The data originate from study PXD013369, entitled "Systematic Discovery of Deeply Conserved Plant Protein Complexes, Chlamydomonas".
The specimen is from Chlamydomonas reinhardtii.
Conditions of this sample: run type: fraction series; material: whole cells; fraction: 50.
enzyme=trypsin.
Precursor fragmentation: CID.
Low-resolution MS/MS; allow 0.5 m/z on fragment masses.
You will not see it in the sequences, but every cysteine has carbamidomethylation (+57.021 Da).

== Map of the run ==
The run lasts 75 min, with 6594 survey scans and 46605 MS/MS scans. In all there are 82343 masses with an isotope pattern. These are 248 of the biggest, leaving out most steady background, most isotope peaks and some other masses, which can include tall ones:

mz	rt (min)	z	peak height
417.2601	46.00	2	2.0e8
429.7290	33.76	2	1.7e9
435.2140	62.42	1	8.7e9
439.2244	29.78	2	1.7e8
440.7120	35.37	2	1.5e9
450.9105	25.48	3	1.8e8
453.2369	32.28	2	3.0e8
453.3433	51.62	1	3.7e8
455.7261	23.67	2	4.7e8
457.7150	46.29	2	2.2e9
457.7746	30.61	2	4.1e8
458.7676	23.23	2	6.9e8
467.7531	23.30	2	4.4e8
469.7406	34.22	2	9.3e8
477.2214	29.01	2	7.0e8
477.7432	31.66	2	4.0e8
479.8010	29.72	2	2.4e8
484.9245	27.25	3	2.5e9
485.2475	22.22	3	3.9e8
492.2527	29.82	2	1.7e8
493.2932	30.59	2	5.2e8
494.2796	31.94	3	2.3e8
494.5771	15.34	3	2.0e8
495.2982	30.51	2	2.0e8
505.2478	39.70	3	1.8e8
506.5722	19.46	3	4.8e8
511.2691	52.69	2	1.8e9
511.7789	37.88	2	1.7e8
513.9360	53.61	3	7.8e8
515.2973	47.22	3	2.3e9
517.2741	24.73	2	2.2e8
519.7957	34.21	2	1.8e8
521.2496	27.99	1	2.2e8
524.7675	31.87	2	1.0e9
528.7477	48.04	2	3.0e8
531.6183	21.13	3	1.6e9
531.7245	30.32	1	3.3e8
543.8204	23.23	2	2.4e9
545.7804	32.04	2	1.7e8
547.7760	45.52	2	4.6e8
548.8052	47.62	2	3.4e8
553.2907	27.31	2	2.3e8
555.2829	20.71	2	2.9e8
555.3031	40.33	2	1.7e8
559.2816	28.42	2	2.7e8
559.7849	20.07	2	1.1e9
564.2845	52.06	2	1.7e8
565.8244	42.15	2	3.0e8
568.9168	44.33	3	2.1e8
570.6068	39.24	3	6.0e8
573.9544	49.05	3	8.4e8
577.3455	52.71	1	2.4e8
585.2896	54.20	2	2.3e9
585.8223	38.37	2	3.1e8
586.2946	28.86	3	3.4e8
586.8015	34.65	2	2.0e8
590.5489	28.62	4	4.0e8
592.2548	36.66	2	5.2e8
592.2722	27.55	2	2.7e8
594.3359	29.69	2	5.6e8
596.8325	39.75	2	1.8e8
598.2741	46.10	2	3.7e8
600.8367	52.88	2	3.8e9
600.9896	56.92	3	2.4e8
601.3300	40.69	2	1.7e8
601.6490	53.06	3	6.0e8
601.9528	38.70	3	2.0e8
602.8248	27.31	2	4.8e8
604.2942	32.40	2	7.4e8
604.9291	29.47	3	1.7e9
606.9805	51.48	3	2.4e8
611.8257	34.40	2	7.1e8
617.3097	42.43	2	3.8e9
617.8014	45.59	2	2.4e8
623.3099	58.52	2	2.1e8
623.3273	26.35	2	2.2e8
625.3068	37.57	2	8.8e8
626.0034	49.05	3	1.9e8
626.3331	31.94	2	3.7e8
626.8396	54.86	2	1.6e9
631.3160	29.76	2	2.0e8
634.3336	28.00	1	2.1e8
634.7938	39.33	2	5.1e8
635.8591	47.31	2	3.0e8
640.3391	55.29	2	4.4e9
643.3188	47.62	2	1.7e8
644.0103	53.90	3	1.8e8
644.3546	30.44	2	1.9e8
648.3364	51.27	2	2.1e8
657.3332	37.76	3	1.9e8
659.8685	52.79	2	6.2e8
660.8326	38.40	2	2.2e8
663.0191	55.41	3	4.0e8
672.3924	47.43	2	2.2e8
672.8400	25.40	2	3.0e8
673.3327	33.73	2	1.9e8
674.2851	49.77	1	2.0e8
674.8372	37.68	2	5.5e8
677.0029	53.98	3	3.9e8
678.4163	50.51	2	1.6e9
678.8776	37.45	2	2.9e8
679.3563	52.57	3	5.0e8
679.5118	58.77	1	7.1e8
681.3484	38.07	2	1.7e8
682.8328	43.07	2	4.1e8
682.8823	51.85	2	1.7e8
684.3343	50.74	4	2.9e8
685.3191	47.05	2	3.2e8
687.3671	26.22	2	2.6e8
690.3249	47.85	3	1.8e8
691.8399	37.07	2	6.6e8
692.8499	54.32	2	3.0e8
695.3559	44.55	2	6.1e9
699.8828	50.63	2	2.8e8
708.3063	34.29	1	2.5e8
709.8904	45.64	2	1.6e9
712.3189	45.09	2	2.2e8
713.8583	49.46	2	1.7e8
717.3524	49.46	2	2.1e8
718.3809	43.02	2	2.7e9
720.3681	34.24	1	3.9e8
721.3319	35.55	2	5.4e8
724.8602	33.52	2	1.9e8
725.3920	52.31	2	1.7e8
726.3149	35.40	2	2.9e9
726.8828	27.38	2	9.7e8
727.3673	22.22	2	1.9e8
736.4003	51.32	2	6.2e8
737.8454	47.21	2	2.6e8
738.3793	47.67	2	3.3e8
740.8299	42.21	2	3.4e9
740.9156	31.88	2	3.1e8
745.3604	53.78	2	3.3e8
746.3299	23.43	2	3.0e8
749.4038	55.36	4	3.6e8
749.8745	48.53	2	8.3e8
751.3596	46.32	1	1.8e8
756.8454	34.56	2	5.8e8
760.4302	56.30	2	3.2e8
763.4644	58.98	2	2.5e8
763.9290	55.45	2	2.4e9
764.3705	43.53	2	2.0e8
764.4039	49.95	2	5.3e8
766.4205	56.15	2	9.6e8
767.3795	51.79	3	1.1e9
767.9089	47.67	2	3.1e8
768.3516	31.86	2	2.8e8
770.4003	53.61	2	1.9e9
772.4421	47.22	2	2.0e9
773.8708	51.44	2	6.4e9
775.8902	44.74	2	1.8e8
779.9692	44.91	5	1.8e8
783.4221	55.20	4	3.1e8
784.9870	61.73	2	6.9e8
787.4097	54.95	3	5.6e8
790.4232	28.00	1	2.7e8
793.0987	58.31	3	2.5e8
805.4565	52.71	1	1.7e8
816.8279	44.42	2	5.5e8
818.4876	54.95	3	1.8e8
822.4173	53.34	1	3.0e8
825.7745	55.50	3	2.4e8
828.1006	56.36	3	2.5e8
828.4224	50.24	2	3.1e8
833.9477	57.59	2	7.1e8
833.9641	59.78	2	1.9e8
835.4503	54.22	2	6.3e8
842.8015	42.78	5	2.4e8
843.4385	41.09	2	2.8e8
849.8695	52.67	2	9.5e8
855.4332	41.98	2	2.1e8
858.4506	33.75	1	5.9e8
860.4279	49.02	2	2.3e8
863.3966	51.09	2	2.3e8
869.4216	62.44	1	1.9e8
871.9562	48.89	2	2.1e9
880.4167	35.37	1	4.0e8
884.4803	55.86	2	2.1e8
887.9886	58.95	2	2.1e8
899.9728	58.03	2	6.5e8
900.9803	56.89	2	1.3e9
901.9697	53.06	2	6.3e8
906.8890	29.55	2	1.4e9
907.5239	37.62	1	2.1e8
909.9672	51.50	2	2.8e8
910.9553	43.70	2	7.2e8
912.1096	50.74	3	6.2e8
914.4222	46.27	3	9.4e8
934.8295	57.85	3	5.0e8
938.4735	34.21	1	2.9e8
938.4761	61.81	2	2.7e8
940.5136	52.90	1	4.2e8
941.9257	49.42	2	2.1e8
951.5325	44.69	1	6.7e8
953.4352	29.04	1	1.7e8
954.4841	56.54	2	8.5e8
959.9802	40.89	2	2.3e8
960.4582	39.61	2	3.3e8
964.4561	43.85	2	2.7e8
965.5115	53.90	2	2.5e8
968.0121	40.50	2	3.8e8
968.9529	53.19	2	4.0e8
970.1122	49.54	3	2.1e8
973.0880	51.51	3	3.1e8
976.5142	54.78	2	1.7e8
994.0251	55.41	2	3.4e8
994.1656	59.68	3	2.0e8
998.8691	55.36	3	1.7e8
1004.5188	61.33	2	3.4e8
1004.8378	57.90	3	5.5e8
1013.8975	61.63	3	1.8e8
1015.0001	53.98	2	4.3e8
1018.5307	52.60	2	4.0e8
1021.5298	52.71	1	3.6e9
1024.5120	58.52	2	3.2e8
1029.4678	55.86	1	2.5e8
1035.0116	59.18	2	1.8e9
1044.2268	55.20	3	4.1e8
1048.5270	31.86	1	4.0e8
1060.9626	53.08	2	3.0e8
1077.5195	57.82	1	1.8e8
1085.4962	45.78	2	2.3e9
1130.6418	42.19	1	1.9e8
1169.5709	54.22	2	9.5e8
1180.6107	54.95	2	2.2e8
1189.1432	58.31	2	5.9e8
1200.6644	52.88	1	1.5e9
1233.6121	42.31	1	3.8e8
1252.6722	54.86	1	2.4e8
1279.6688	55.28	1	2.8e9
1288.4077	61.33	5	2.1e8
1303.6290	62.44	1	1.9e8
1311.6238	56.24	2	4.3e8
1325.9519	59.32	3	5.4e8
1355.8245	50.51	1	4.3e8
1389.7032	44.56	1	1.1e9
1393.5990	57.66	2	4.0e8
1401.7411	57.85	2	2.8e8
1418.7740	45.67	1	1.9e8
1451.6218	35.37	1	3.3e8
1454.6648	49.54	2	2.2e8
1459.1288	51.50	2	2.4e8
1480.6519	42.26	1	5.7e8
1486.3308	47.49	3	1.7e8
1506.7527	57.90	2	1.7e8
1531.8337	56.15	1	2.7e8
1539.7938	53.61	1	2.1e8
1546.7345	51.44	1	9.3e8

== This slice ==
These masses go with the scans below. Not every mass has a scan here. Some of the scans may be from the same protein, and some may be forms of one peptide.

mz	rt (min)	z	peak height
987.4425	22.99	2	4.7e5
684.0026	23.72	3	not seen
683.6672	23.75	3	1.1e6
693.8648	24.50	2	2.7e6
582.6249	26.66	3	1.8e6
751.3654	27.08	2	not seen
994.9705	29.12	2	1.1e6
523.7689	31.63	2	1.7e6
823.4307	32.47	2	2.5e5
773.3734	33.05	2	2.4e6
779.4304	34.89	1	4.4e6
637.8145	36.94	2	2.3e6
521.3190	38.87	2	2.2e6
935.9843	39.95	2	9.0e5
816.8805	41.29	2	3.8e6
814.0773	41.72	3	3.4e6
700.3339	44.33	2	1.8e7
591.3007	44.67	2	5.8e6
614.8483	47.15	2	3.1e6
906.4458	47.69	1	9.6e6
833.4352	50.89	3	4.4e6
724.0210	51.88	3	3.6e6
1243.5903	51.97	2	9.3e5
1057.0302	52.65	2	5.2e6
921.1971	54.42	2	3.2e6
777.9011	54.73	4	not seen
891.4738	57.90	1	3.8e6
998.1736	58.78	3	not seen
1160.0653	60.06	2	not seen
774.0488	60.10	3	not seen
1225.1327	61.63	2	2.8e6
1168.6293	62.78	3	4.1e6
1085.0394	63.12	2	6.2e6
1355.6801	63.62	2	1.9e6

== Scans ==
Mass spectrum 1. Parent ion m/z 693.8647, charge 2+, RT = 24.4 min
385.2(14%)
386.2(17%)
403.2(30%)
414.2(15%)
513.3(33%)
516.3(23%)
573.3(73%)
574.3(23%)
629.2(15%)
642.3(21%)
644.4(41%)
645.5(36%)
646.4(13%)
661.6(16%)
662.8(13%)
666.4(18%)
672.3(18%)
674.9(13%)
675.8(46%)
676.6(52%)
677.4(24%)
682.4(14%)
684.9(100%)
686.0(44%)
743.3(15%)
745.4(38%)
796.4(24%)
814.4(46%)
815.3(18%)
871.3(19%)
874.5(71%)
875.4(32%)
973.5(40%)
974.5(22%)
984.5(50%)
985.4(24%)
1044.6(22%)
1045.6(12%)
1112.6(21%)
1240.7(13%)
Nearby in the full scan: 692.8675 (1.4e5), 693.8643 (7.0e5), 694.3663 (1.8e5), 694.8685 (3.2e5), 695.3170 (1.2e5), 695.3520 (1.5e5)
Explained peaks:
403.2: y3
516.3: y4
573.3: y5
644.4: y6
745.4: y7
874.5: y8
973.5: y9
1044.6: y10
414.2: b5
513.3: b6
642.3: b7
743.3: b8
814.4: b9
871.3: b10
984.5: b11
1112.6: b12
1240.7: b13
385.2: y3-H2O
796.4: b9-H2O
386.2: a5 or y3-NH3
684.9: p-H2O++
574.3: y5 13C
815.3: b9 13C
875.4: y8 13C
974.5: y9 13C
985.4: b11 13C
1045.6: y10 13C
Candidate peptides:
- AEAAAVETAGLQQK	near certain, 99%
Protein: Methyl-accepting transducer domain-containing protein (CHLRE_12g560450v5, A0A2K3D5H8)

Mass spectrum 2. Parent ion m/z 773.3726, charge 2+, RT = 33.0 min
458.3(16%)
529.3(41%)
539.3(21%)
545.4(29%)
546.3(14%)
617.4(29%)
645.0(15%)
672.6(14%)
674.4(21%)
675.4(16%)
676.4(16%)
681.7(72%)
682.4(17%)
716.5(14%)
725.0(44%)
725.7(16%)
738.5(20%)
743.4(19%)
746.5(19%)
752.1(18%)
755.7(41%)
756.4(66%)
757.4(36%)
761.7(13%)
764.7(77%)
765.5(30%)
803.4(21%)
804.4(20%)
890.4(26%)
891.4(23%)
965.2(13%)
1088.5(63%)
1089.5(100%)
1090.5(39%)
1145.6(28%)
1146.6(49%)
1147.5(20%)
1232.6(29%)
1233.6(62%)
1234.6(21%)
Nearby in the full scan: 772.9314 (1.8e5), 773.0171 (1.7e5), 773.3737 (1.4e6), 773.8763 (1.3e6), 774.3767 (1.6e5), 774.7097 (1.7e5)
Explained peaks:
545.4: y5
674.4: y6
803.4: y7
890.4: y8
1088.5: y10
1145.6: y11
1232.6: y12
681.7: y13++
458.3: b5
743.4: b8
764.7: p-H2O++
546.3: y5 13C
Candidate peptides:
- ALESGPTSEEADALR	near certain, 99%
Protein: Methyl-accepting transducer domain-containing protein (CHLRE_12g560450v5, A0A2K3D5H8)

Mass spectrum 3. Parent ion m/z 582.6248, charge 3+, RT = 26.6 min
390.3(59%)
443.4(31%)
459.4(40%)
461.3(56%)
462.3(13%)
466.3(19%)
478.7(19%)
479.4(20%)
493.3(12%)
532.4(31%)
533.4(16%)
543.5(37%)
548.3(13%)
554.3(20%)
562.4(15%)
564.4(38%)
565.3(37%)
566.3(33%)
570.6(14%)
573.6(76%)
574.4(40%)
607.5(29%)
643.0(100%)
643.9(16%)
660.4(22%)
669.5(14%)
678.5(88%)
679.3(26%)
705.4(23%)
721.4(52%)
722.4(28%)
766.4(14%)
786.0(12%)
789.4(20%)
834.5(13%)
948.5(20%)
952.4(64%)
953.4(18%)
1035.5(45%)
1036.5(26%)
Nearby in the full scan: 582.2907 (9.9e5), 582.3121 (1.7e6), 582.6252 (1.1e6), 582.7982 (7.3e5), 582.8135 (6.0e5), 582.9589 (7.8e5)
Explained peaks:
390.3: y3
461.3: y4
532.4: y5
660.4: y6
789.4: y7
466.3: y9++
443.4: b8++
478.7: b9++
543.5: b10++
607.5: b11++
643.0: b12++
678.5: b13++
786.0: b15++
669.5: b6-NH3 or b13-H2O++
462.3: y4 13C
Candidate peptides:
- SRLEEAQAAEQAASQR at M+1	near certain, 99%
Protein: Methyl-accepting transducer domain-containing protein (CHLRE_12g560450v5, A0A2K3D5H8)

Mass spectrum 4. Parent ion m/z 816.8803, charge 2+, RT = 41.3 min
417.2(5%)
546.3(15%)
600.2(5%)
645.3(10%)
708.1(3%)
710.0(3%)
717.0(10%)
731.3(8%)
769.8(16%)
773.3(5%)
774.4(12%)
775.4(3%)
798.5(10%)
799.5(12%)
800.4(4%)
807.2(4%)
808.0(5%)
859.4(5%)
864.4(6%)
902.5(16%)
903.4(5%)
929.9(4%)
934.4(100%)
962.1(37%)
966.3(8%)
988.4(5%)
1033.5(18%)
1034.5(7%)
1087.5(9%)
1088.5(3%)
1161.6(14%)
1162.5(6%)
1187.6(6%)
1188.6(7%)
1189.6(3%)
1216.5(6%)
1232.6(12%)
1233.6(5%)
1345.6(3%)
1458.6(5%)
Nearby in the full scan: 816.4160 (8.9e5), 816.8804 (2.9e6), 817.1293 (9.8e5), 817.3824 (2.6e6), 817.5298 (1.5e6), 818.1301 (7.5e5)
Explained peaks:
417.2: y3
546.3: y4
645.3: y5
774.4: y6
902.5: y7
1033.5: y8
1161.6: y9
1232.6: y10
717.0: y12++
600.2: b6
731.3: b7
859.4: b8
988.4: b9
1087.5: b10
1216.5: b11
1345.6: b12
1458.6: b13
1188.6: a11
808.0: p-H2O++
775.4: y6 13C
903.4: y7 13C
1034.5: y8 13C
1088.5: b10 13C
1162.5: y9 13C
1233.6: y10 13C
Candidate peptides:
- AEAEAQMQEVEELR	near certain, 99%
Protein: Methyl-accepting transducer domain-containing protein (CHLRE_12g560450v5, A0A2K3D5H8)

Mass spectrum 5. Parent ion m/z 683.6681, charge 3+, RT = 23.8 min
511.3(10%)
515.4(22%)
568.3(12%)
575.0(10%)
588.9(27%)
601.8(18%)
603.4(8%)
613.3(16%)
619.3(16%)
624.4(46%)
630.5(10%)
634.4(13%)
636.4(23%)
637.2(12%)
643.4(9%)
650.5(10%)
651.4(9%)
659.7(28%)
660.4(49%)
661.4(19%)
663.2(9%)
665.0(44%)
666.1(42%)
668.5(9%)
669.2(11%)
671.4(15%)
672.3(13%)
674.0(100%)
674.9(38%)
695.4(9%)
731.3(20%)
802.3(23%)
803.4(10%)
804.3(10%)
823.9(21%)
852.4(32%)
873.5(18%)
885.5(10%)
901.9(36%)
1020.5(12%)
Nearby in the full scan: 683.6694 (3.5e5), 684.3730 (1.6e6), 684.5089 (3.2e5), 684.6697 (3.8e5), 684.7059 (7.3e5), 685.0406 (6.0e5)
Explained peaks:
603.4: y5
660.4: y6
731.3: y7
802.3: y8
1020.5: y10
575.0: y11++
885.5: y16++
636.4: b6
515.4: b9++
588.9: b10++
624.4: b11++
695.4: b13++
823.9: b16++
619.3: b6-NH3
643.4: y12++ or y6-NH3
873.5: y9 or b17++
637.2: b6 13C
661.4: y6 13C
803.4: y8 13C
Candidate peptides:
- AAHEQVQHQFAAAGAEVER	near certain, 99%
Protein: Methyl-accepting transducer domain-containing protein (CHLRE_12g560450v5, A0A2K3D5H8)

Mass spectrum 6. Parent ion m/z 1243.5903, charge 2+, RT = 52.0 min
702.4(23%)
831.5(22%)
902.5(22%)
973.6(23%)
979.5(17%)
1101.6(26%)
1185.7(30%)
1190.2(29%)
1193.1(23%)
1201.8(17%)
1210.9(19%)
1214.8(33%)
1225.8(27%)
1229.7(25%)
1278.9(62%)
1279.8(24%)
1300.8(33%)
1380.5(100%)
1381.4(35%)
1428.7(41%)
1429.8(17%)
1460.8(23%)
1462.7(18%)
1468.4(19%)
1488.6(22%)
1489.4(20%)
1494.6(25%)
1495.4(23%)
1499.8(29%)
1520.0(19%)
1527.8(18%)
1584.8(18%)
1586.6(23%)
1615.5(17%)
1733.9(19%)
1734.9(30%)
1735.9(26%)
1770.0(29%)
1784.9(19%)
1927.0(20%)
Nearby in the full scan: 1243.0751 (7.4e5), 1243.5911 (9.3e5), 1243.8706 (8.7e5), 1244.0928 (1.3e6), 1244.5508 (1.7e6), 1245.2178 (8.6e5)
Explained peaks:
702.4: y6
831.5: y7
902.5: y8
973.6: y9
1101.6: y10
1229.7: y11
1300.8: y12
1428.7: y13
1499.8: y14
1584.8: b16
1784.9: b18
1927.0: b20
1429.8: y13 13C
Candidate peptides:
- DASEATVAELAQAQQAAEAAQEQR	very likely, 90%
Protein: Methyl-accepting transducer domain-containing protein (CHLRE_12g560450v5, A0A2K3D5H8)

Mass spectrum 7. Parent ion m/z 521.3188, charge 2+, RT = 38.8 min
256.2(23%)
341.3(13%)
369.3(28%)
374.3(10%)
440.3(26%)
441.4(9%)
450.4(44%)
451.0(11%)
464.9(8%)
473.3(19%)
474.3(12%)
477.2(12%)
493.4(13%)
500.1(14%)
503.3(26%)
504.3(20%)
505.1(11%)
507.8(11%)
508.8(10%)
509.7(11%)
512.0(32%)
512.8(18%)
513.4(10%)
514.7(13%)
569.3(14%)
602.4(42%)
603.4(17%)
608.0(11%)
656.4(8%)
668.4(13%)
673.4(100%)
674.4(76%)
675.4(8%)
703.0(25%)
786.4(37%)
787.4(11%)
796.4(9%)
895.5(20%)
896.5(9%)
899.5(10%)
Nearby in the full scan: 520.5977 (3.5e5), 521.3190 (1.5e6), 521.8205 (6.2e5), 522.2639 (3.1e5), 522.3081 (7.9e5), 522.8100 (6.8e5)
Explained peaks:
374.3: y3
473.3: y4
602.4: y5
673.4: y6
786.4: y7
899.5: y8
450.4: y8++
256.2: b3
369.3: b4
440.3: b5
569.3: b6
668.4: b7
796.4: b8
895.5: b9
656.4: y6-NH3
341.3: a4
512.0: p-H2O++
441.4: b5 13C
603.4: y5 13C
787.4: y7 13C
896.5: b9 13C
Candidate peptides:
- AALLAEVQVK	near certain, 99%
Protein: Methyl-accepting transducer domain-containing protein (CHLRE_12g560450v5, A0A2K3D5H8)

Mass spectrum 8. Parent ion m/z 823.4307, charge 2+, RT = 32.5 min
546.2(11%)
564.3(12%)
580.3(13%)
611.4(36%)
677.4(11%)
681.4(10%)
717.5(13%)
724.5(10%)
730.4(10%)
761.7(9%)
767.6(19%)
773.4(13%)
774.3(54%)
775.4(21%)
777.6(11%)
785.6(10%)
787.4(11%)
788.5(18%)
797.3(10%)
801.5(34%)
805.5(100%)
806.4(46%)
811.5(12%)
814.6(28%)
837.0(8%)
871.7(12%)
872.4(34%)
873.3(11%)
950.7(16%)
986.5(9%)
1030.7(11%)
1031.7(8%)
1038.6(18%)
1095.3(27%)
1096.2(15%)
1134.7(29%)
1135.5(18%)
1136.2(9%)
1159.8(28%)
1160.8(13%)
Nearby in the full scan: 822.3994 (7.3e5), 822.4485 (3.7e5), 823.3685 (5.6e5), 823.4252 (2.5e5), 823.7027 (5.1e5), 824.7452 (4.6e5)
Explained peaks:
717.5: y9
788.5: y10
787.4: b8
814.6: p-H2O++
Candidate peptides:
- GWRTSGAAAATGAAAAAGK	toss-up, 55%

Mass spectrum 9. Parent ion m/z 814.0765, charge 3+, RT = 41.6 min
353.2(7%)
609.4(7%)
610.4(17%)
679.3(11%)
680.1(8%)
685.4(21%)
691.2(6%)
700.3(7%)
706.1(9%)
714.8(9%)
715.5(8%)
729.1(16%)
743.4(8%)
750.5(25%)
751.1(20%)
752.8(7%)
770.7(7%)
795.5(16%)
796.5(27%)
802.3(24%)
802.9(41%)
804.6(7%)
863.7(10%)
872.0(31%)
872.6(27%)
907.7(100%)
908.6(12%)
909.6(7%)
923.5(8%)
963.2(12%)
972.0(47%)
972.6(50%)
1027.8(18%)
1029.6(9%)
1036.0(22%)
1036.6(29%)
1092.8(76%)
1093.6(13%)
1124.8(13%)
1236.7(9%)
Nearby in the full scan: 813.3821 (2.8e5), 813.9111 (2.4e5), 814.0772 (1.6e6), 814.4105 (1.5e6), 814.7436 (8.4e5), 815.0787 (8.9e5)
Explained peaks:
679.3: y13++
714.8: y14++
750.5: y15++
872.0: y17++
907.7: y18++
972.0: y19++
1036.0: y20++
691.2: y20+++
1092.8: y21++
706.1: y14-H2O++
353.2: b3-NH3
609.4: b5-H2O
923.5: b8-H2O
1124.8: b22-H2O++
Candidate peptides:
- QQLQEAQDAATAANAAEVEGLRR	very likely, 90%
Protein: Methyl-accepting transducer domain-containing protein (CHLRE_12g560450v5, A0A2K3D5H8)

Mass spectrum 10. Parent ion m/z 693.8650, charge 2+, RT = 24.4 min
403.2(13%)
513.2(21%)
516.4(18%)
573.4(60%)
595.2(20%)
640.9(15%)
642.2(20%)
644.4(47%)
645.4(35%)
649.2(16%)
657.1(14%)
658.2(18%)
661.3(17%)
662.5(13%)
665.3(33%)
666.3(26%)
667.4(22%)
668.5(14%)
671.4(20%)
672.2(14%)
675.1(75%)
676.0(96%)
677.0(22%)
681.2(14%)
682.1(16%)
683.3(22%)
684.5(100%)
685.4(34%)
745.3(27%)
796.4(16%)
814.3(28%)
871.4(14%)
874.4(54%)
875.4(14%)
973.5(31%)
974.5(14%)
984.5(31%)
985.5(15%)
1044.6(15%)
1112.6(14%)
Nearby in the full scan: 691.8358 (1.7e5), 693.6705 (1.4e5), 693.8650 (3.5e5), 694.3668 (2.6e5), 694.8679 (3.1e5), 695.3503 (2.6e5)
Same precursor as scan 1 and at about the same time. The peaks in common include that scan's y3, y4, y5, y6, y7, y8, y9 and y10.
Explained peaks:
403.2: y3
516.4: y4
573.4: y5
644.4: y6
745.3: y7
874.4: y8
973.5: y9
1044.6: y10
658.2: y13++
513.2: b6
642.2: b7
814.3: b9
871.4: b10
984.5: b11
1112.6: b12
796.4: b9-H2O
684.5: p-H2O++
875.4: y8 13C
974.5: y9 13C
985.5: b11 13C
Candidate peptides:
- AEAAAVETAGLQQK	near certain, 99%
Protein: Methyl-accepting transducer domain-containing protein (CHLRE_12g560450v5, A0A2K3D5H8)

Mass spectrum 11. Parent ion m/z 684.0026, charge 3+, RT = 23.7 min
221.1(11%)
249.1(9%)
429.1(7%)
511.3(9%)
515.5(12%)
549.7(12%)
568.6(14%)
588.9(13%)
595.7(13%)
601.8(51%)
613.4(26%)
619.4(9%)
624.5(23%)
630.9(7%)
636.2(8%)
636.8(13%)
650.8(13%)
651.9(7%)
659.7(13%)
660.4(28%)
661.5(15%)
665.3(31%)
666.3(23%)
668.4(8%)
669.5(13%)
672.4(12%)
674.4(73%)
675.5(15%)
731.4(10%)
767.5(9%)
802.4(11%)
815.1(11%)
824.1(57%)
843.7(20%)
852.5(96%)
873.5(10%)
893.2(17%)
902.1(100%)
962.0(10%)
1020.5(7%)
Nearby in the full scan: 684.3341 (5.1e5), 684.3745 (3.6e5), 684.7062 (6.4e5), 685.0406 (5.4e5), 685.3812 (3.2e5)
Explained peaks:
660.4: y6
731.4: y7
802.4: y8
1020.5: y10
636.2: b6
515.5: b9++
588.9: b10++
624.5: b11++
659.7: b12++
824.1: b16++
549.7: b16+++
650.8: b12-H2O++
815.1: b16-H2O++
873.5: y9 or b17++
661.5: y6 13C
Candidate peptides:
- AAHEQVQHQFAAAGAEVER at M+1	very likely, 90%
Protein: Methyl-accepting transducer domain-containing protein (CHLRE_12g560450v5, A0A2K3D5H8)

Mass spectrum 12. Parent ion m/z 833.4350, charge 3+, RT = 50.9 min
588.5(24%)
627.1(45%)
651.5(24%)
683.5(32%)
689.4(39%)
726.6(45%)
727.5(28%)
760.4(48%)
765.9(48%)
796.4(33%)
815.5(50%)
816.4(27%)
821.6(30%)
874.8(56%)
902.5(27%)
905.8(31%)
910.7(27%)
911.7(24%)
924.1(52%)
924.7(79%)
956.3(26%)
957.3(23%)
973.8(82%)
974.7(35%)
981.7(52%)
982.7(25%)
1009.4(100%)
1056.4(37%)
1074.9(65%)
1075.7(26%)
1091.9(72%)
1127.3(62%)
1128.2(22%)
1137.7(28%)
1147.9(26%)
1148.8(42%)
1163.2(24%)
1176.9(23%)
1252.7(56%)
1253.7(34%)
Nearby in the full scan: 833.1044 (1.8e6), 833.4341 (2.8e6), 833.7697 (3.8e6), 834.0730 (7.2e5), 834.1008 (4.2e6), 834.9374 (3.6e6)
Explained peaks:
588.5: y6
689.4: y7
760.4: y8
902.5: y10
683.5: b7
796.4: b8
924.7: b9
981.7: b10
905.8: b19++
956.3: b20++
1056.4: b22++
1091.9: b23++
1127.3: b24++
982.7: b10 13C
Candidate peptides:
- LAEAQAVLQGEVATSQAAATEAAAAR	very likely, 90%
Protein: Methyl-accepting transducer domain-containing protein (CHLRE_12g560450v5, A0A2K3D5H8)

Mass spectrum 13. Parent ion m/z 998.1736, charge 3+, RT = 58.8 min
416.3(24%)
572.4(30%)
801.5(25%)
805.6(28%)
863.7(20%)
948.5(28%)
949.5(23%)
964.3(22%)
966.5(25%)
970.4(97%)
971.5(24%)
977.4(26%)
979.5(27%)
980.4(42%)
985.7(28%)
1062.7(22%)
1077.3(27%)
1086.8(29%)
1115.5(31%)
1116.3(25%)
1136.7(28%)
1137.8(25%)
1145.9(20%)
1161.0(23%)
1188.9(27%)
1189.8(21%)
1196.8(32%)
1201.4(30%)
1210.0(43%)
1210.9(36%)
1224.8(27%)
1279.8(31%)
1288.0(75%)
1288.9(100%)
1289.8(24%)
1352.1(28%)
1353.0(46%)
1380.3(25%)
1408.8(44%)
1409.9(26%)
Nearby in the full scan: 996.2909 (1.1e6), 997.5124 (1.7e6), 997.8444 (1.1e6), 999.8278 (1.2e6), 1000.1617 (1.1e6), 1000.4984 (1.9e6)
Explained peaks:
416.3: y3
572.4: y5
801.5: y7
948.5: y8
1136.7: y10
1224.8: y22++
1210.0: b22++
1288.0: b24++
1408.8: b26++
805.6: b15-H2O++
1086.8: b20-H2O++
1137.8: y10 13C
Candidate peptides:
- N(+0.98)GVDRNPDCSLLATLVQSTFTQGVQLR at M+2	likely, 75%
- NGVDRN(+0.98)PDCSLLATLVQSTFTQGVQLR at M+2	long shot, 5%
Protein: Pherophorin domain-containing protein (CHLRE_06g258800v5, A0A2K3DMI5), if the peptide is right

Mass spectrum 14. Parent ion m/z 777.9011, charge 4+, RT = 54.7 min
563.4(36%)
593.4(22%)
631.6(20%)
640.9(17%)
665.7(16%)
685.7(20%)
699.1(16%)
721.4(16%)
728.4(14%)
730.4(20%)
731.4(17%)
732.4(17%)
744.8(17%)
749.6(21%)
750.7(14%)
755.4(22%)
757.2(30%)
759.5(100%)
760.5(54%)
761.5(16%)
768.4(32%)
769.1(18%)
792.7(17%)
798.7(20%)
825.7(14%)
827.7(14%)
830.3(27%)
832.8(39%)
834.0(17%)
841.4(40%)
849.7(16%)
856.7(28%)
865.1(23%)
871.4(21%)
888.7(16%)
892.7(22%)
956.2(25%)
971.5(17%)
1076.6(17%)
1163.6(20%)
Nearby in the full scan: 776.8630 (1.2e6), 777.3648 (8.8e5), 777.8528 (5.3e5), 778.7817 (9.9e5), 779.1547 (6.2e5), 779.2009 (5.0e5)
Explained peaks:
757.2: y15++
792.7: y16++
856.7: y17++
956.2: y19++
971.5: b9
699.1: b13++
798.7: b15++
834.0: b16++
841.4: b24+++
888.7: b26+++
Candidate peptides:
- DAADRLEAELLQAQAAAAADREQLAAAAQR at M+1	likely, 75%
Protein: Methyl-accepting transducer domain-containing protein (CHLRE_12g560450v5, A0A2K3D5H8), if the peptide is right

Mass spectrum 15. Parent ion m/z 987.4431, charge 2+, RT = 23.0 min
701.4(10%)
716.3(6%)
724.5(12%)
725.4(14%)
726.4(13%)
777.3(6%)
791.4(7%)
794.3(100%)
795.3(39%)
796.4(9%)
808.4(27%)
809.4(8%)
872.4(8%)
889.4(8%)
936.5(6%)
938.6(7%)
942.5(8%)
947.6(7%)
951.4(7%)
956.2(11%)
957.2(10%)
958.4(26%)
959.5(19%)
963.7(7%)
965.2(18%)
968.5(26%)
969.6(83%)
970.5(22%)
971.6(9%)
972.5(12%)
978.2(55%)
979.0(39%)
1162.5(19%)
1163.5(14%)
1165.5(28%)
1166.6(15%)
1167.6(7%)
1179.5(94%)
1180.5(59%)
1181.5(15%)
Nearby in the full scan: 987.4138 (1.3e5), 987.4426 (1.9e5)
Explained peaks: no ion series assigned
Candidate peptides: unknown

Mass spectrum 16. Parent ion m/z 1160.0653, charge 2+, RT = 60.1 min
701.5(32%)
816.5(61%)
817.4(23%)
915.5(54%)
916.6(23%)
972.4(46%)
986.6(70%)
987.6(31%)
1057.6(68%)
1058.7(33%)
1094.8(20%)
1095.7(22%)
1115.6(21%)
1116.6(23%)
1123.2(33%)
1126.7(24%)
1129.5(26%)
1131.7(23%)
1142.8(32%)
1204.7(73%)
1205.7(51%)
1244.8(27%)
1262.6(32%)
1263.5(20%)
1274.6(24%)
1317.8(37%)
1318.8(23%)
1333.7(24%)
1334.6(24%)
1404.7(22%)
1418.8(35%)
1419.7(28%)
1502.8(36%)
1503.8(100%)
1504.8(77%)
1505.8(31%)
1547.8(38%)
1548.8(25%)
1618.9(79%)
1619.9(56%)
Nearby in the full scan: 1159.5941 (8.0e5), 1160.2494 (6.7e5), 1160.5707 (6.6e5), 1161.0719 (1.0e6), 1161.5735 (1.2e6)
Explained peaks:
701.5: y6
816.5: y7
915.5: y8
986.6: y9
1057.6: y10
1204.7: y11
1317.8: y12
1418.8: y13
1547.8: y14
1618.9: y15
972.4: y18++
1116.6: y20++
1115.6: b10
1262.6: b11
1333.7: b12
1404.7: b13
1503.8: b14
817.4: y7 13C
916.6: y8 13C
987.6: y9 13C
1058.7: y10 13C
1205.7: y11 13C
1263.5: b11 13C
1318.8: y12 13C
1334.6: b12 13C
1419.7: y13 13C
1504.8: b14 13C
1548.8: y14 13C
1619.9: y15 13C
Candidate peptides:
- SECPQVAETLFAAVDNAVLER	near certain, 99%
Protein: RED-like N-terminal domain-containing protein (CHLRE_16g688750v5, A0A2K3CU50)

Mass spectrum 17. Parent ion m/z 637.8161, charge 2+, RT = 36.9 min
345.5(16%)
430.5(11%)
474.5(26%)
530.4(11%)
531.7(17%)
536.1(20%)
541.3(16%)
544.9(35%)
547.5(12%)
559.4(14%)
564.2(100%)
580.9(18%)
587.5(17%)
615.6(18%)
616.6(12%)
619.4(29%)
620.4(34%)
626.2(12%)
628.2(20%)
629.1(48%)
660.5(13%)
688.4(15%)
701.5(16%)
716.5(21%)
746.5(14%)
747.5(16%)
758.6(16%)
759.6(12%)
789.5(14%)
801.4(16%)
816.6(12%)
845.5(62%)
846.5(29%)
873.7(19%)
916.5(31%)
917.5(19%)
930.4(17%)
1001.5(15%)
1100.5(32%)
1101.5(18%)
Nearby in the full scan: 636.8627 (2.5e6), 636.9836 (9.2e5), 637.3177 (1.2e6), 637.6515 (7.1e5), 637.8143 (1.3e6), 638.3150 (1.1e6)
Explained peaks:
587.5: y5
716.5: y6
845.5: y7
916.5: y8
544.9: y10++
688.4: b7
801.4: b8
930.4: b9
1001.5: b10
1100.5: b11
541.3: b6-H2O
629.1: p-H2O++
846.5: y7 13C
917.5: y8 13C
1101.5: b11 13C
Candidate peptides:
- ADTAAEELEAVR	near certain, 99%
Protein: Methyl-accepting transducer domain-containing protein (CHLRE_12g560450v5, A0A2K3D5H8)

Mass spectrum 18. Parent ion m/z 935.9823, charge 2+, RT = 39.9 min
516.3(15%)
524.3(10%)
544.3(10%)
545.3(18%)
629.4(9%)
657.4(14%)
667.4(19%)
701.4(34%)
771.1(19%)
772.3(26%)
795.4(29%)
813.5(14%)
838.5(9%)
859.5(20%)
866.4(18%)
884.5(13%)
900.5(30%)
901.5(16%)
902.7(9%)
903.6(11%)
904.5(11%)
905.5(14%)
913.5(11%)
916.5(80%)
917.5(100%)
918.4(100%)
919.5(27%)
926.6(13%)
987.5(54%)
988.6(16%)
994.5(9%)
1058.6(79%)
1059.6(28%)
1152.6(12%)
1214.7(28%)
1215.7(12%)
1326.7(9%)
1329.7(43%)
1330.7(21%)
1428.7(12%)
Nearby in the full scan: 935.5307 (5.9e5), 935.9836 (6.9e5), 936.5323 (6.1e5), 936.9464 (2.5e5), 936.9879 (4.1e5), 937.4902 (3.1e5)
Explained peaks:
545.3: y4
701.4: y6
772.3: y7
859.5: y8
916.5: y9
987.5: y10
1058.6: y11
1214.7: y13
1329.7: y14
1428.7: y15
900.5: y20++
657.4: b8
813.5: b10
884.5: b11
1326.7: b17
524.3: b7-H2O
795.4: b10-H2O
866.4: b11-H2O
994.5: b13-H2O
1152.6: b15-H2O
629.4: a8
988.6: y10 13C
1059.6: y11 13C
1215.7: y13 13C
1330.7: y14 13C
Candidate peptides:
- AAGAATVDGVAAGSAGVQELR	near certain, 99%
Protein: Methyl-accepting transducer domain-containing protein (CHLRE_12g560450v5, A0A2K3D5H8)

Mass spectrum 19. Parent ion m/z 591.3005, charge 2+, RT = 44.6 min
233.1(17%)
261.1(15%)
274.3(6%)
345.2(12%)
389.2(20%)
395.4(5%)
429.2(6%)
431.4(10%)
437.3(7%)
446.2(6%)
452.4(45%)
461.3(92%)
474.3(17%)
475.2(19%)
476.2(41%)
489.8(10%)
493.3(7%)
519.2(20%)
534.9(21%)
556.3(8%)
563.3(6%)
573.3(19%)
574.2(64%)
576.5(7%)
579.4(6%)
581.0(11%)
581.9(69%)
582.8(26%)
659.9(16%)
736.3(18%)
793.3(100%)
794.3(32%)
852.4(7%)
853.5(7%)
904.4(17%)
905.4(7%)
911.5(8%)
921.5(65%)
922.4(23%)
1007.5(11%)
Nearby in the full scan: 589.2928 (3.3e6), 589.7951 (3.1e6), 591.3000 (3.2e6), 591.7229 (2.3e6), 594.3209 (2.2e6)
Explained peaks:
274.3: y2
345.2: y3
474.3: y4
736.3: y6
793.3: y7
921.5: y8
461.3: y8++
534.9: y9++
261.1: b2
389.2: b3
446.2: b4
1007.5: b9
904.4: y8-NH3
452.4: y8-H2O++
429.2: b4-NH3
233.1: a2
581.9: p-H2O++
794.3: y7 13C
905.4: y8-NH3 13C
922.4: y8 13C
Candidate peptides:
- LFQGFDEAVR	near certain, 99%
Protein: peptidylprolyl isomerase (CHLRE_16g673953v5, A0A2K3CVS8)

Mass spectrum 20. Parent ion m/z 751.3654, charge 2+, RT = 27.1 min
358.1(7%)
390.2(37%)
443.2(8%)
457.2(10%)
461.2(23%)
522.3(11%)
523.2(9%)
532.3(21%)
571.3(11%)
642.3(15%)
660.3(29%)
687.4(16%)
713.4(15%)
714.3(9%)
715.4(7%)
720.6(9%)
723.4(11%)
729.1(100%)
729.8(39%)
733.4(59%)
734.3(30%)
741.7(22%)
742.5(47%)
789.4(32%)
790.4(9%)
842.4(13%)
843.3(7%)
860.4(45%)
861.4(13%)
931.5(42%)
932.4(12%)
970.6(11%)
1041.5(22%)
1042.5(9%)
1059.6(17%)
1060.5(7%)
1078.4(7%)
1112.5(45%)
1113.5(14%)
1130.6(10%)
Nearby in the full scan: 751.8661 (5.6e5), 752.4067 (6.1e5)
Explained peaks:
390.2: y3
461.2: y4
532.3: y5
660.3: y6
789.4: y7
860.4: y8
931.5: y9
1059.6: y10
1130.6: y11
443.2: b4
571.3: b5
642.3: b6
713.4: b7
842.4: b8
970.6: b9
1112.5: b11
457.2: y9-H2O++
1041.5: b10 or y10-H2O
742.5: p-H2O++
714.3: b7 13C
790.4: y7 13C
861.4: y8 13C
932.4: y9 13C
1060.5: y10 13C
Candidate peptides:
- LEEAQAAEQAASQR	near certain, 99%
Protein: Methyl-accepting transducer domain-containing protein (CHLRE_12g560450v5, A0A2K3D5H8)

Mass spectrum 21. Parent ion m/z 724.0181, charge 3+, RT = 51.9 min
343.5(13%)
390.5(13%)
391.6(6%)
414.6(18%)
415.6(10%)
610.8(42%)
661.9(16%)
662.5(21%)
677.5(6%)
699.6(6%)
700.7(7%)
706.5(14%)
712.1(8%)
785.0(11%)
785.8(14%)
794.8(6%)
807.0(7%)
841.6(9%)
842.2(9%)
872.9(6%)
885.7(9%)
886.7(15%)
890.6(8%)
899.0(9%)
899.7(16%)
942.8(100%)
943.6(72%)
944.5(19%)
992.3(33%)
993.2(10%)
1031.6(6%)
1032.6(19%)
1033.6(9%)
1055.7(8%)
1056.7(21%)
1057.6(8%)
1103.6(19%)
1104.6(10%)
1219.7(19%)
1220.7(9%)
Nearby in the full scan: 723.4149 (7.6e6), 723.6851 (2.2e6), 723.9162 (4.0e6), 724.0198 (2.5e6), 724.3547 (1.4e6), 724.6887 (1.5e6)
Explained peaks:
677.5: y13++
785.0: y15++
841.6: y16++
899.0: y17++
942.8: y18++
992.3: y19++
661.9: y19+++
1056.7: y20++
700.7: b14++
Candidate peptides:
- GEVSDLQSALAEAEAHSGELR at M+1	very likely, 90%
Protein: Methyl-accepting transducer domain-containing protein (CHLRE_12g560450v5, A0A2K3D5H8)

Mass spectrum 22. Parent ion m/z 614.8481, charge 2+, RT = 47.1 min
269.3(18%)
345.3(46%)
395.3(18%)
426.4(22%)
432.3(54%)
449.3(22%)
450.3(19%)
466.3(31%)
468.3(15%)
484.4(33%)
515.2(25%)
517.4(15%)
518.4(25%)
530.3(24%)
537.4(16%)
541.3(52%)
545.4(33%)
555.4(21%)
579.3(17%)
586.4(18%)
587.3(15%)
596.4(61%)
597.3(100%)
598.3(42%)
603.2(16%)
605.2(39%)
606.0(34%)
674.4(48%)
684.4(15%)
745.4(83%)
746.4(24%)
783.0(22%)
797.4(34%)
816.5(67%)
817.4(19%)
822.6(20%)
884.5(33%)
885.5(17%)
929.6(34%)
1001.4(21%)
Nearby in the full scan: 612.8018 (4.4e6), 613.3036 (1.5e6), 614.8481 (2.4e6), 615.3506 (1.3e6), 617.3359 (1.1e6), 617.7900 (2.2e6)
Explained peaks:
345.3: y3
432.3: y4
545.4: y5
674.4: y6
745.4: y7
816.5: y8
929.6: y9
484.4: b5
555.4: b6
684.4: b7
797.4: b8
884.5: b9
395.3: b4-H2O
466.3: b5-H2O
537.4: b6-H2O
746.4: y7 13C
817.4: y8 13C
885.5: b9 13C
Candidate peptides:
- EAVLAAELSAVR	near certain, 99%
Protein: Methyl-accepting transducer domain-containing protein (CHLRE_12g560450v5, A0A2K3D5H8)

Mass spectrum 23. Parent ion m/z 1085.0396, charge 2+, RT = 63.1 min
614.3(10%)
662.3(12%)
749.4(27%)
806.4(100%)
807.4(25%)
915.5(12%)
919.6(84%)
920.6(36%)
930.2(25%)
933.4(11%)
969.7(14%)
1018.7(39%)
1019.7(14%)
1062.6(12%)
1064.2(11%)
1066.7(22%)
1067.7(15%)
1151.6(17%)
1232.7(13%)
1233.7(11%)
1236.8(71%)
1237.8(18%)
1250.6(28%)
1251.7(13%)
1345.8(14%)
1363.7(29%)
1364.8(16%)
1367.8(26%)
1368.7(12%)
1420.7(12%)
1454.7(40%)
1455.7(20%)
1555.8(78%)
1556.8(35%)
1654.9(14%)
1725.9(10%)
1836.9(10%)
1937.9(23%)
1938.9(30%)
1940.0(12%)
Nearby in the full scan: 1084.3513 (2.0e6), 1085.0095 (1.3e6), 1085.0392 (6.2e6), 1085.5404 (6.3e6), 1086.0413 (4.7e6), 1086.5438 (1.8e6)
Explained peaks:
662.3: y5
749.4: y6
806.4: y7
919.6: y8
1018.7: y9
1236.8: y11
1367.8: y12
1454.7: y13
1555.8: y14
1654.9: y15
1725.9: y16
614.3: b6
933.4: b9
1151.6: b11
1250.6: b12
1363.7: b13
1420.7: b14
1836.9: b18
915.5: b9-H2O
1232.7: b12-H2O
1345.8: b13-H2O
807.4: y7 13C
920.6: y8 13C
1019.7: y9 13C
1233.7: b12-H2O 13C
1237.8: y11 13C
1251.7: b12 13C
1364.8: b13 13C
1368.7: y12 13C
1455.7: y13 13C
1556.8: y14 13C
Candidate peptides:
- WAADAVTSMFAVLGSSELWK	near certain, 99%
Protein: Pherophorin domain-containing protein (CHLRE_06g258800v5, A0A2K3DMI5)

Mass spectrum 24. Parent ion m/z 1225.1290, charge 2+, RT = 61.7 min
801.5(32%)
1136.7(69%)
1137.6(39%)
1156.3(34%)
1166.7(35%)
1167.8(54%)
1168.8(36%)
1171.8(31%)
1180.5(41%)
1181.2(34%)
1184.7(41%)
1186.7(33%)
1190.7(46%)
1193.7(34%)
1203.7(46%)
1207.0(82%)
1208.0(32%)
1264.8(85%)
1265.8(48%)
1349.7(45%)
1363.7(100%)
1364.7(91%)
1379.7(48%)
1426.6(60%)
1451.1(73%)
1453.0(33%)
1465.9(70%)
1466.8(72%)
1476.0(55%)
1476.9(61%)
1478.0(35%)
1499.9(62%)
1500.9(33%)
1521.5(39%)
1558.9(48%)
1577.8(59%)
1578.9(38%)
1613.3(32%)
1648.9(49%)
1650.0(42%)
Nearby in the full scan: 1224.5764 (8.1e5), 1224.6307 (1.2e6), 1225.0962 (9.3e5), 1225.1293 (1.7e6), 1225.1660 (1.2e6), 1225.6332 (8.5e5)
Explained peaks:
801.5: y7
1136.7: y10
1264.8: y11
1363.7: y12
1476.9: y13
1577.8: y14
1648.9: y15
1167.8: y21++
1184.7: b11
1137.6: y10 13C
1265.8: y11 13C
1364.7: y12 13C
1478.0: y13 13C
1578.9: y14 13C
1650.0: y15 13C
Candidate peptides:
- NPDCSLLATLVQSTFTQGVQLR at M+1	very likely, 90%
Protein: Pherophorin domain-containing protein (CHLRE_06g258800v5, A0A2K3DMI5)

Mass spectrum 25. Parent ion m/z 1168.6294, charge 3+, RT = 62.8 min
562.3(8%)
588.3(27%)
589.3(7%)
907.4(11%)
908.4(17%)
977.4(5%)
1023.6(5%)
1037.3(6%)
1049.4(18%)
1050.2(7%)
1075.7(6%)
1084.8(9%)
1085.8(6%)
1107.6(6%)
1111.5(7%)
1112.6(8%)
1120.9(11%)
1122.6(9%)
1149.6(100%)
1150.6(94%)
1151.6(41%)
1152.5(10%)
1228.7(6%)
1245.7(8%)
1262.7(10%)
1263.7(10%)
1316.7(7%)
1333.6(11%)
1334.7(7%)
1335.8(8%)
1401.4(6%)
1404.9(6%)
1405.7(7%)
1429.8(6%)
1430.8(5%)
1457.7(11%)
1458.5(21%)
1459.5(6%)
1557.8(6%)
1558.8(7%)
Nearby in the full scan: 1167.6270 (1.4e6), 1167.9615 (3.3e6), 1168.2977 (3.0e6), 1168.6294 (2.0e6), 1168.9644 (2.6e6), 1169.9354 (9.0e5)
Explained peaks:
588.3: y5
1149.6: y10
1262.7: y11
1333.6: y12
1404.9: y13
1245.7: b12
1429.8: b14
1557.8: b15
1049.4: b21++
1084.8: b22++
1457.7: b29++
1228.7: b12-NH3
1075.7: b22-H2O++
589.3: y5 13C
1334.7: y12 13C
1430.8: b14 13C
1558.8: b15 13C
Candidate peptides:
- TSMIAGQTLQTLALQGGVVNLAAIPGFFLPPSCK at M+3	likely, 75%
- TSMIAGQTLQTLALQGGVVN(+0.98)LAAIPGFFLPPSCK at M+2	long shot, 10%
Protein: Pherophorin domain-containing protein (CHLRE_06g258800v5, A0A2K3DMI5)

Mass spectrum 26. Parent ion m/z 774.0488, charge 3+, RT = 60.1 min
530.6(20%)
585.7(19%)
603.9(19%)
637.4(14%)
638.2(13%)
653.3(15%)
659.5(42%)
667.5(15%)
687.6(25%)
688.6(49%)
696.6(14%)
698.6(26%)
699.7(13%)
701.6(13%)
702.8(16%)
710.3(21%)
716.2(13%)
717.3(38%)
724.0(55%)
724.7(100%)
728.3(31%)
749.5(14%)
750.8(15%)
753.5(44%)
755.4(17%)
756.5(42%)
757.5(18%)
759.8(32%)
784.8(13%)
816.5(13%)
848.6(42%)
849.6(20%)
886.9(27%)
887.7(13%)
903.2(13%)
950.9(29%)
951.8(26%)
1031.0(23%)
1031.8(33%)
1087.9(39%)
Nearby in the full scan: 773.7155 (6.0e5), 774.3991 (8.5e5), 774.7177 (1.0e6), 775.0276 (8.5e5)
Explained peaks:
816.5: y7
659.5: y12++
710.3: y13++
667.5: b12++
702.8: b13++
Candidate peptides:
- SECPQVAETLFAAVDNAVLER at M+1	toss-up, 45%
Protein: RED-like N-terminal domain-containing protein (CHLRE_16g688750v5, A0A2K3CU50), if the peptide is right

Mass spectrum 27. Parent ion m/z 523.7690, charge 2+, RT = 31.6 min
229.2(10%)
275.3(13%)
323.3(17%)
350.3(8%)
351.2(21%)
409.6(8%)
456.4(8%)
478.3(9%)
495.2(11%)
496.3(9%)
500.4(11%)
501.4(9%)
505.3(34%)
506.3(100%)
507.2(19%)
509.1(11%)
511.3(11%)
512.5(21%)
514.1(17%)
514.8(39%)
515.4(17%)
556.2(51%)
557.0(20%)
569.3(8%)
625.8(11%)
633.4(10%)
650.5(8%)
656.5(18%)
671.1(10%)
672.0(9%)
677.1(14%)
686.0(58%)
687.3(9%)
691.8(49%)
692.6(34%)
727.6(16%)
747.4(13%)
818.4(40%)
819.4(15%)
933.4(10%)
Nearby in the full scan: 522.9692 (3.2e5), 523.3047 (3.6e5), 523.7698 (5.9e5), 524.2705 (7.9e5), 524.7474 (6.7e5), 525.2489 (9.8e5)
Explained peaks:
275.3: y3
633.4: y6
747.4: y7
818.4: y8
933.4: y9
229.2: b2
511.3: b5-NH3
514.8: p-H2O++
819.4: y8 13C
Candidate peptides:
- LDANNMLAGK	near certain, 99%
Protein: peptidylprolyl isomerase (CHLRE_16g673953v5, A0A2K3CVS8)

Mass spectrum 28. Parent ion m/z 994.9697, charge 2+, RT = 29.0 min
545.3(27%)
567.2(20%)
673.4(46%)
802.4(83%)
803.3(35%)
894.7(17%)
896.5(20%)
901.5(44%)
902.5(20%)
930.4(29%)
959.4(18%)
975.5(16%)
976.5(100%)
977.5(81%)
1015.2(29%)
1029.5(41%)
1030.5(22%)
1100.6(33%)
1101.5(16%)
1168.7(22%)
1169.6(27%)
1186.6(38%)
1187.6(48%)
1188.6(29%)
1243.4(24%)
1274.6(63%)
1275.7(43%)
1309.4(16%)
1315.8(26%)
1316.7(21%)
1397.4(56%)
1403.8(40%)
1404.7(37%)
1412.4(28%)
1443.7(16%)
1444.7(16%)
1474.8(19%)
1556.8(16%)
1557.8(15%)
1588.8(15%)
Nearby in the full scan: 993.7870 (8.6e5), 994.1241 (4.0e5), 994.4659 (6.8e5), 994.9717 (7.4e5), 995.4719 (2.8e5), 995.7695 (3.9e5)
Explained peaks:
545.3: y4
673.4: y5
802.4: y6
901.5: y7
1029.5: y8
1100.6: y9
1187.6: y10
1274.6: y11
1403.8: y12
1474.8: y13
1588.8: y14
894.7: y16++
930.4: y17++
959.4: b10
1186.6: b12
1443.7: b14
1556.8: b15
567.2: b6-H2O
1169.6: y10-H2O or b12-NH3
803.3: y6 13C
902.5: y7 13C
1030.5: y8 13C
1101.5: y9 13C
1188.6: y10 13C
1275.7: y11 13C
1404.7: y12 13C
1444.7: b14 13C
1557.8: b15 13C
Candidate peptides:
- EAQANAESSAQVEQLQER at M+1	near certain, 99%
Protein: Methyl-accepting transducer domain-containing protein (CHLRE_12g560450v5, A0A2K3D5H8)

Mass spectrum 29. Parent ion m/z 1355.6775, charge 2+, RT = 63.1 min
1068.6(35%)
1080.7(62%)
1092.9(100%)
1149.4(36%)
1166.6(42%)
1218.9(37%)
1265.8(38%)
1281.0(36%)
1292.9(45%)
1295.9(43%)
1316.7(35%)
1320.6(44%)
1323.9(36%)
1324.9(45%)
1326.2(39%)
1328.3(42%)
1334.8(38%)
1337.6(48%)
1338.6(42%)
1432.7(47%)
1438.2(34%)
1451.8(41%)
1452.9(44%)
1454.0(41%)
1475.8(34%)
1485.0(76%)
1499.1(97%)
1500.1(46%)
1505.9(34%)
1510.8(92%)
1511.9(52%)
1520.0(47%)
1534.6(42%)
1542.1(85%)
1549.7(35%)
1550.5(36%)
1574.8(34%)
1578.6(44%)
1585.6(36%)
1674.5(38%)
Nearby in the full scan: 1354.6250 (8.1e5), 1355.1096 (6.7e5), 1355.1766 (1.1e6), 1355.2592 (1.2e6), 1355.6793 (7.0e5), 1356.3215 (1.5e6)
Explained peaks:
1166.6: y11
1265.8: y12
1510.8: y15
1092.9: y21++
1511.9: y15 13C
Candidate peptides:
- GLELIPSENFVSASVMEAVGSVMTNK at M+1	long shot, 30%
Protein: Serine hydroxymethyltransferase (shmt, Q8W4V3), if the peptide is right

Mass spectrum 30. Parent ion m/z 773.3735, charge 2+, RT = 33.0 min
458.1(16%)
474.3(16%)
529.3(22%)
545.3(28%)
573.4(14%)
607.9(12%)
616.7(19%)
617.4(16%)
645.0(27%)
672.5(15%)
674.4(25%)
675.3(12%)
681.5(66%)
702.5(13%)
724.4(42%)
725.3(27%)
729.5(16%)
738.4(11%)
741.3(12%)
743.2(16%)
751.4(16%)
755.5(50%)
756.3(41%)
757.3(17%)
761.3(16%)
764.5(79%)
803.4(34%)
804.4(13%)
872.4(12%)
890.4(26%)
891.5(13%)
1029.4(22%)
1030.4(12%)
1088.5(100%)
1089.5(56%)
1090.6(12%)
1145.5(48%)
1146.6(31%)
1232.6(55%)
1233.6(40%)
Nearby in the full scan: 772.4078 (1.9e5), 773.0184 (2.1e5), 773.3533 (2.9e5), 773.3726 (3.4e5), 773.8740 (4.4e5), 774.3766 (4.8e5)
Same precursor as scan 2 and at about the same time. Recurring here: that scan's y5, y6, y7, y8, y10, y11, y12 and y13++.
Explained peaks:
474.3: y4
545.3: y5
674.4: y6
803.4: y7
890.4: y8
1088.5: y10
1145.5: y11
573.4: y11++
1232.6: y12
616.7: y12++
681.5: y13++
458.1: b5
872.4: b9
607.9: y12-H2O++
764.5: p-H2O++
675.3: y6 13C
804.4: y7 13C
891.5: y8 13C
1089.5: y10 13C
1146.6: y11 13C
1233.6: y12 13C
Candidate peptides:
- ALESGPTSEEADALR	near certain, 99%
Protein: Methyl-accepting transducer domain-containing protein (CHLRE_12g560450v5, A0A2K3D5H8)

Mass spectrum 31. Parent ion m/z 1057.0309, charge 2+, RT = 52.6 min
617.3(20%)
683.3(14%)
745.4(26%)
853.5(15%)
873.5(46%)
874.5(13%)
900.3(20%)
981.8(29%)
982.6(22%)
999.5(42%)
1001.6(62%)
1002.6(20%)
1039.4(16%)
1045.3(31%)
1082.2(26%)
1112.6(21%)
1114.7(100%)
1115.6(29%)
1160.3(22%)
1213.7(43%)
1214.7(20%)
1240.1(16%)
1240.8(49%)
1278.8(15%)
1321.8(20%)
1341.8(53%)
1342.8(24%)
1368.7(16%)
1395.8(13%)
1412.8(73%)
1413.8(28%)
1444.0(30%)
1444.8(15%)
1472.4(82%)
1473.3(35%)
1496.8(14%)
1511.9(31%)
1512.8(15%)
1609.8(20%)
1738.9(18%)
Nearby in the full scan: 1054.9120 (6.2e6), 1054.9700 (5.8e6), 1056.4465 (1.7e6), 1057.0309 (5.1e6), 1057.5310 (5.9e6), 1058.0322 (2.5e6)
Explained peaks:
617.3: y5
745.4: y6
873.5: y7
1001.6: y8
1114.7: y9
1213.7: y10
1341.8: y11
1412.8: y12
1511.9: y13
900.3: b10
999.5: b11
1112.6: b12
1240.8: b13
1368.7: b14
1496.8: b15
1609.8: b16
1738.9: b17
1395.8: y12-NH3
683.3: b8-H2O
982.6: b11-NH3
874.5: y7 13C
1002.6: y8 13C
1115.6: y9 13C
1214.7: y10 13C
1342.8: y11 13C
1413.8: y12 13C
1512.8: y13 13C
Candidate peptides:
- ASEAGGEVAQVLQQQLEEAR	near certain, 99%
Protein: Methyl-accepting transducer domain-containing protein (CHLRE_12g560450v5, A0A2K3D5H8)

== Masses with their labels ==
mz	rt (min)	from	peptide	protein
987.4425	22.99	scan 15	not assigned	-
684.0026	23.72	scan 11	AAHEQVQHQFAAAGAEVER at M+1	Methyl-accepting transducer domain-containing protein (A0A2K3D5H8)
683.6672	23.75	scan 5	AAHEQVQHQFAAAGAEVER	Methyl-accepting transducer domain-containing protein (A0A2K3D5H8)
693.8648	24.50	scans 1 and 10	AEAAAVETAGLQQK	Methyl-accepting transducer domain-containing protein (A0A2K3D5H8)
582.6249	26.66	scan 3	SRLEEAQAAEQAASQR at M+1	Methyl-accepting transducer domain-containing protein (A0A2K3D5H8)
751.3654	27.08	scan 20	LEEAQAAEQAASQR	Methyl-accepting transducer domain-containing protein (A0A2K3D5H8)
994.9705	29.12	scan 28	EAQANAESSAQVEQLQER at M+1	Methyl-accepting transducer domain-containing protein (A0A2K3D5H8)
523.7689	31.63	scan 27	LDANNMLAGK	peptidylprolyl isomerase (A0A2K3CVS8)
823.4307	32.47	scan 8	GWRTSGAAAATGAAAAAGK (uncertain)	-
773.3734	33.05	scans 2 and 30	ALESGPTSEEADALR	Methyl-accepting transducer domain-containing protein (A0A2K3D5H8)
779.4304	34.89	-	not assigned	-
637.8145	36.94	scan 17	ADTAAEELEAVR	Methyl-accepting transducer domain-containing protein (A0A2K3D5H8)
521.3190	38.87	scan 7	AALLAEVQVK	Methyl-accepting transducer domain-containing protein (A0A2K3D5H8)
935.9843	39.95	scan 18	AAGAATVDGVAAGSAGVQELR	Methyl-accepting transducer domain-containing protein (A0A2K3D5H8)
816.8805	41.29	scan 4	AEAEAQMQEVEELR	Methyl-accepting transducer domain-containing protein (A0A2K3D5H8)
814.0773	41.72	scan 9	QQLQEAQDAATAANAAEVEGLRR	Methyl-accepting transducer domain-containing protein (A0A2K3D5H8)
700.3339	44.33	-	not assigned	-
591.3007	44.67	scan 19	LFQGFDEAVR	peptidylprolyl isomerase (A0A2K3CVS8)
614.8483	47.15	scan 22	EAVLAAELSAVR	Methyl-accepting transducer domain-containing protein (A0A2K3D5H8)
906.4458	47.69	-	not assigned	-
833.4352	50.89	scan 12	LAEAQAVLQGEVATSQAAATEAAAAR	Methyl-accepting transducer domain-containing protein (A0A2K3D5H8)
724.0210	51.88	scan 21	GEVSDLQSALAEAEAHSGELR at M+1	Methyl-accepting transducer domain-containing protein (A0A2K3D5H8)
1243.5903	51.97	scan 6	DASEATVAELAQAQQAAEAAQEQR	Methyl-accepting transducer domain-containing protein (A0A2K3D5H8)
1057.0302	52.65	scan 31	ASEAGGEVAQVLQQQLEEAR	Methyl-accepting transducer domain-containing protein (A0A2K3D5H8)
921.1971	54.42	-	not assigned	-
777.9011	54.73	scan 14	DAADRLEAELLQAQAAAAADREQLAAAAQR at M+1 (uncertain)	Methyl-accepting transducer domain-containing protein (A0A2K3D5H8), if the peptide is right
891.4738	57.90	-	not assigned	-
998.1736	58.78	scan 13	N(+0.98)GVDRNPDCSLLATLVQSTFTQGVQLR at M+2 (uncertain)	Pherophorin domain-containing protein (A0A2K3DMI5), if the peptide is right
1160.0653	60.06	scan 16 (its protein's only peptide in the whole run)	SECPQVAETLFAAVDNAVLER	RED-like N-terminal domain-containing protein (A0A2K3CU50) (rests on one peptide)
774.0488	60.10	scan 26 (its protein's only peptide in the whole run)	SECPQVAETLFAAVDNAVLER at M+1 (only a guess)	RED-like N-terminal domain-containing protein (A0A2K3CU50), if the peptide is right (rests on one peptide)
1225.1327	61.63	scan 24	NPDCSLLATLVQSTFTQGVQLR at M+1	Pherophorin domain-containing protein (A0A2K3DMI5)
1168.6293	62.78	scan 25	TSMIAGQTLQTLALQGGVVNLAAIPGFFLPPSCK at M+3 (uncertain)	Pherophorin domain-containing protein (A0A2K3DMI5)
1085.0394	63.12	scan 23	WAADAVTSMFAVLGSSELWK	Pherophorin domain-containing protein (A0A2K3DMI5)
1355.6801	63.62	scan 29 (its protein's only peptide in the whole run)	GLELIPSENFVSASVMEAVGSVMTNK at M+1 (only a guess)	shmt, if the peptide is right (rests on one peptide)

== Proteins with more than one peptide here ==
- Scans 1, 2, 3, 4, 5, 6, 7, 9, 10, 11, 12, 17, 18, 20, 21, 22, 28, 30 and 31: 16 peptides of Methyl-accepting transducer domain-containing protein (CHLRE_12g560450v5, A0A2K3D5H8). These scans cover residues 954-971, 984-999, 1024-1049, 1105-1118, 1124-1137, 1143-1162, 1223-1243, 1250-1294, 1667-1681, 1717-1740, 1866-1877, 2186-2204 and 2207-2227 of its 2396 residues. Scan 14 may belong here too.
- Scans 19 and 27: 2 peptides of peptidylprolyl isomerase (CHLRE_16g673953v5, A0A2K3CVS8). These scans cover residues 69-78 and 149-158 of its 184 residues.
- Scans 23, 24 and 25: 3 peptides of Pherophorin domain-containing protein (CHLRE_06g258800v5, A0A2K3DMI5). These scans cover residues 283-316, 466-485 and 678-699 of its 1259 residues. Scan 13 may belong here too.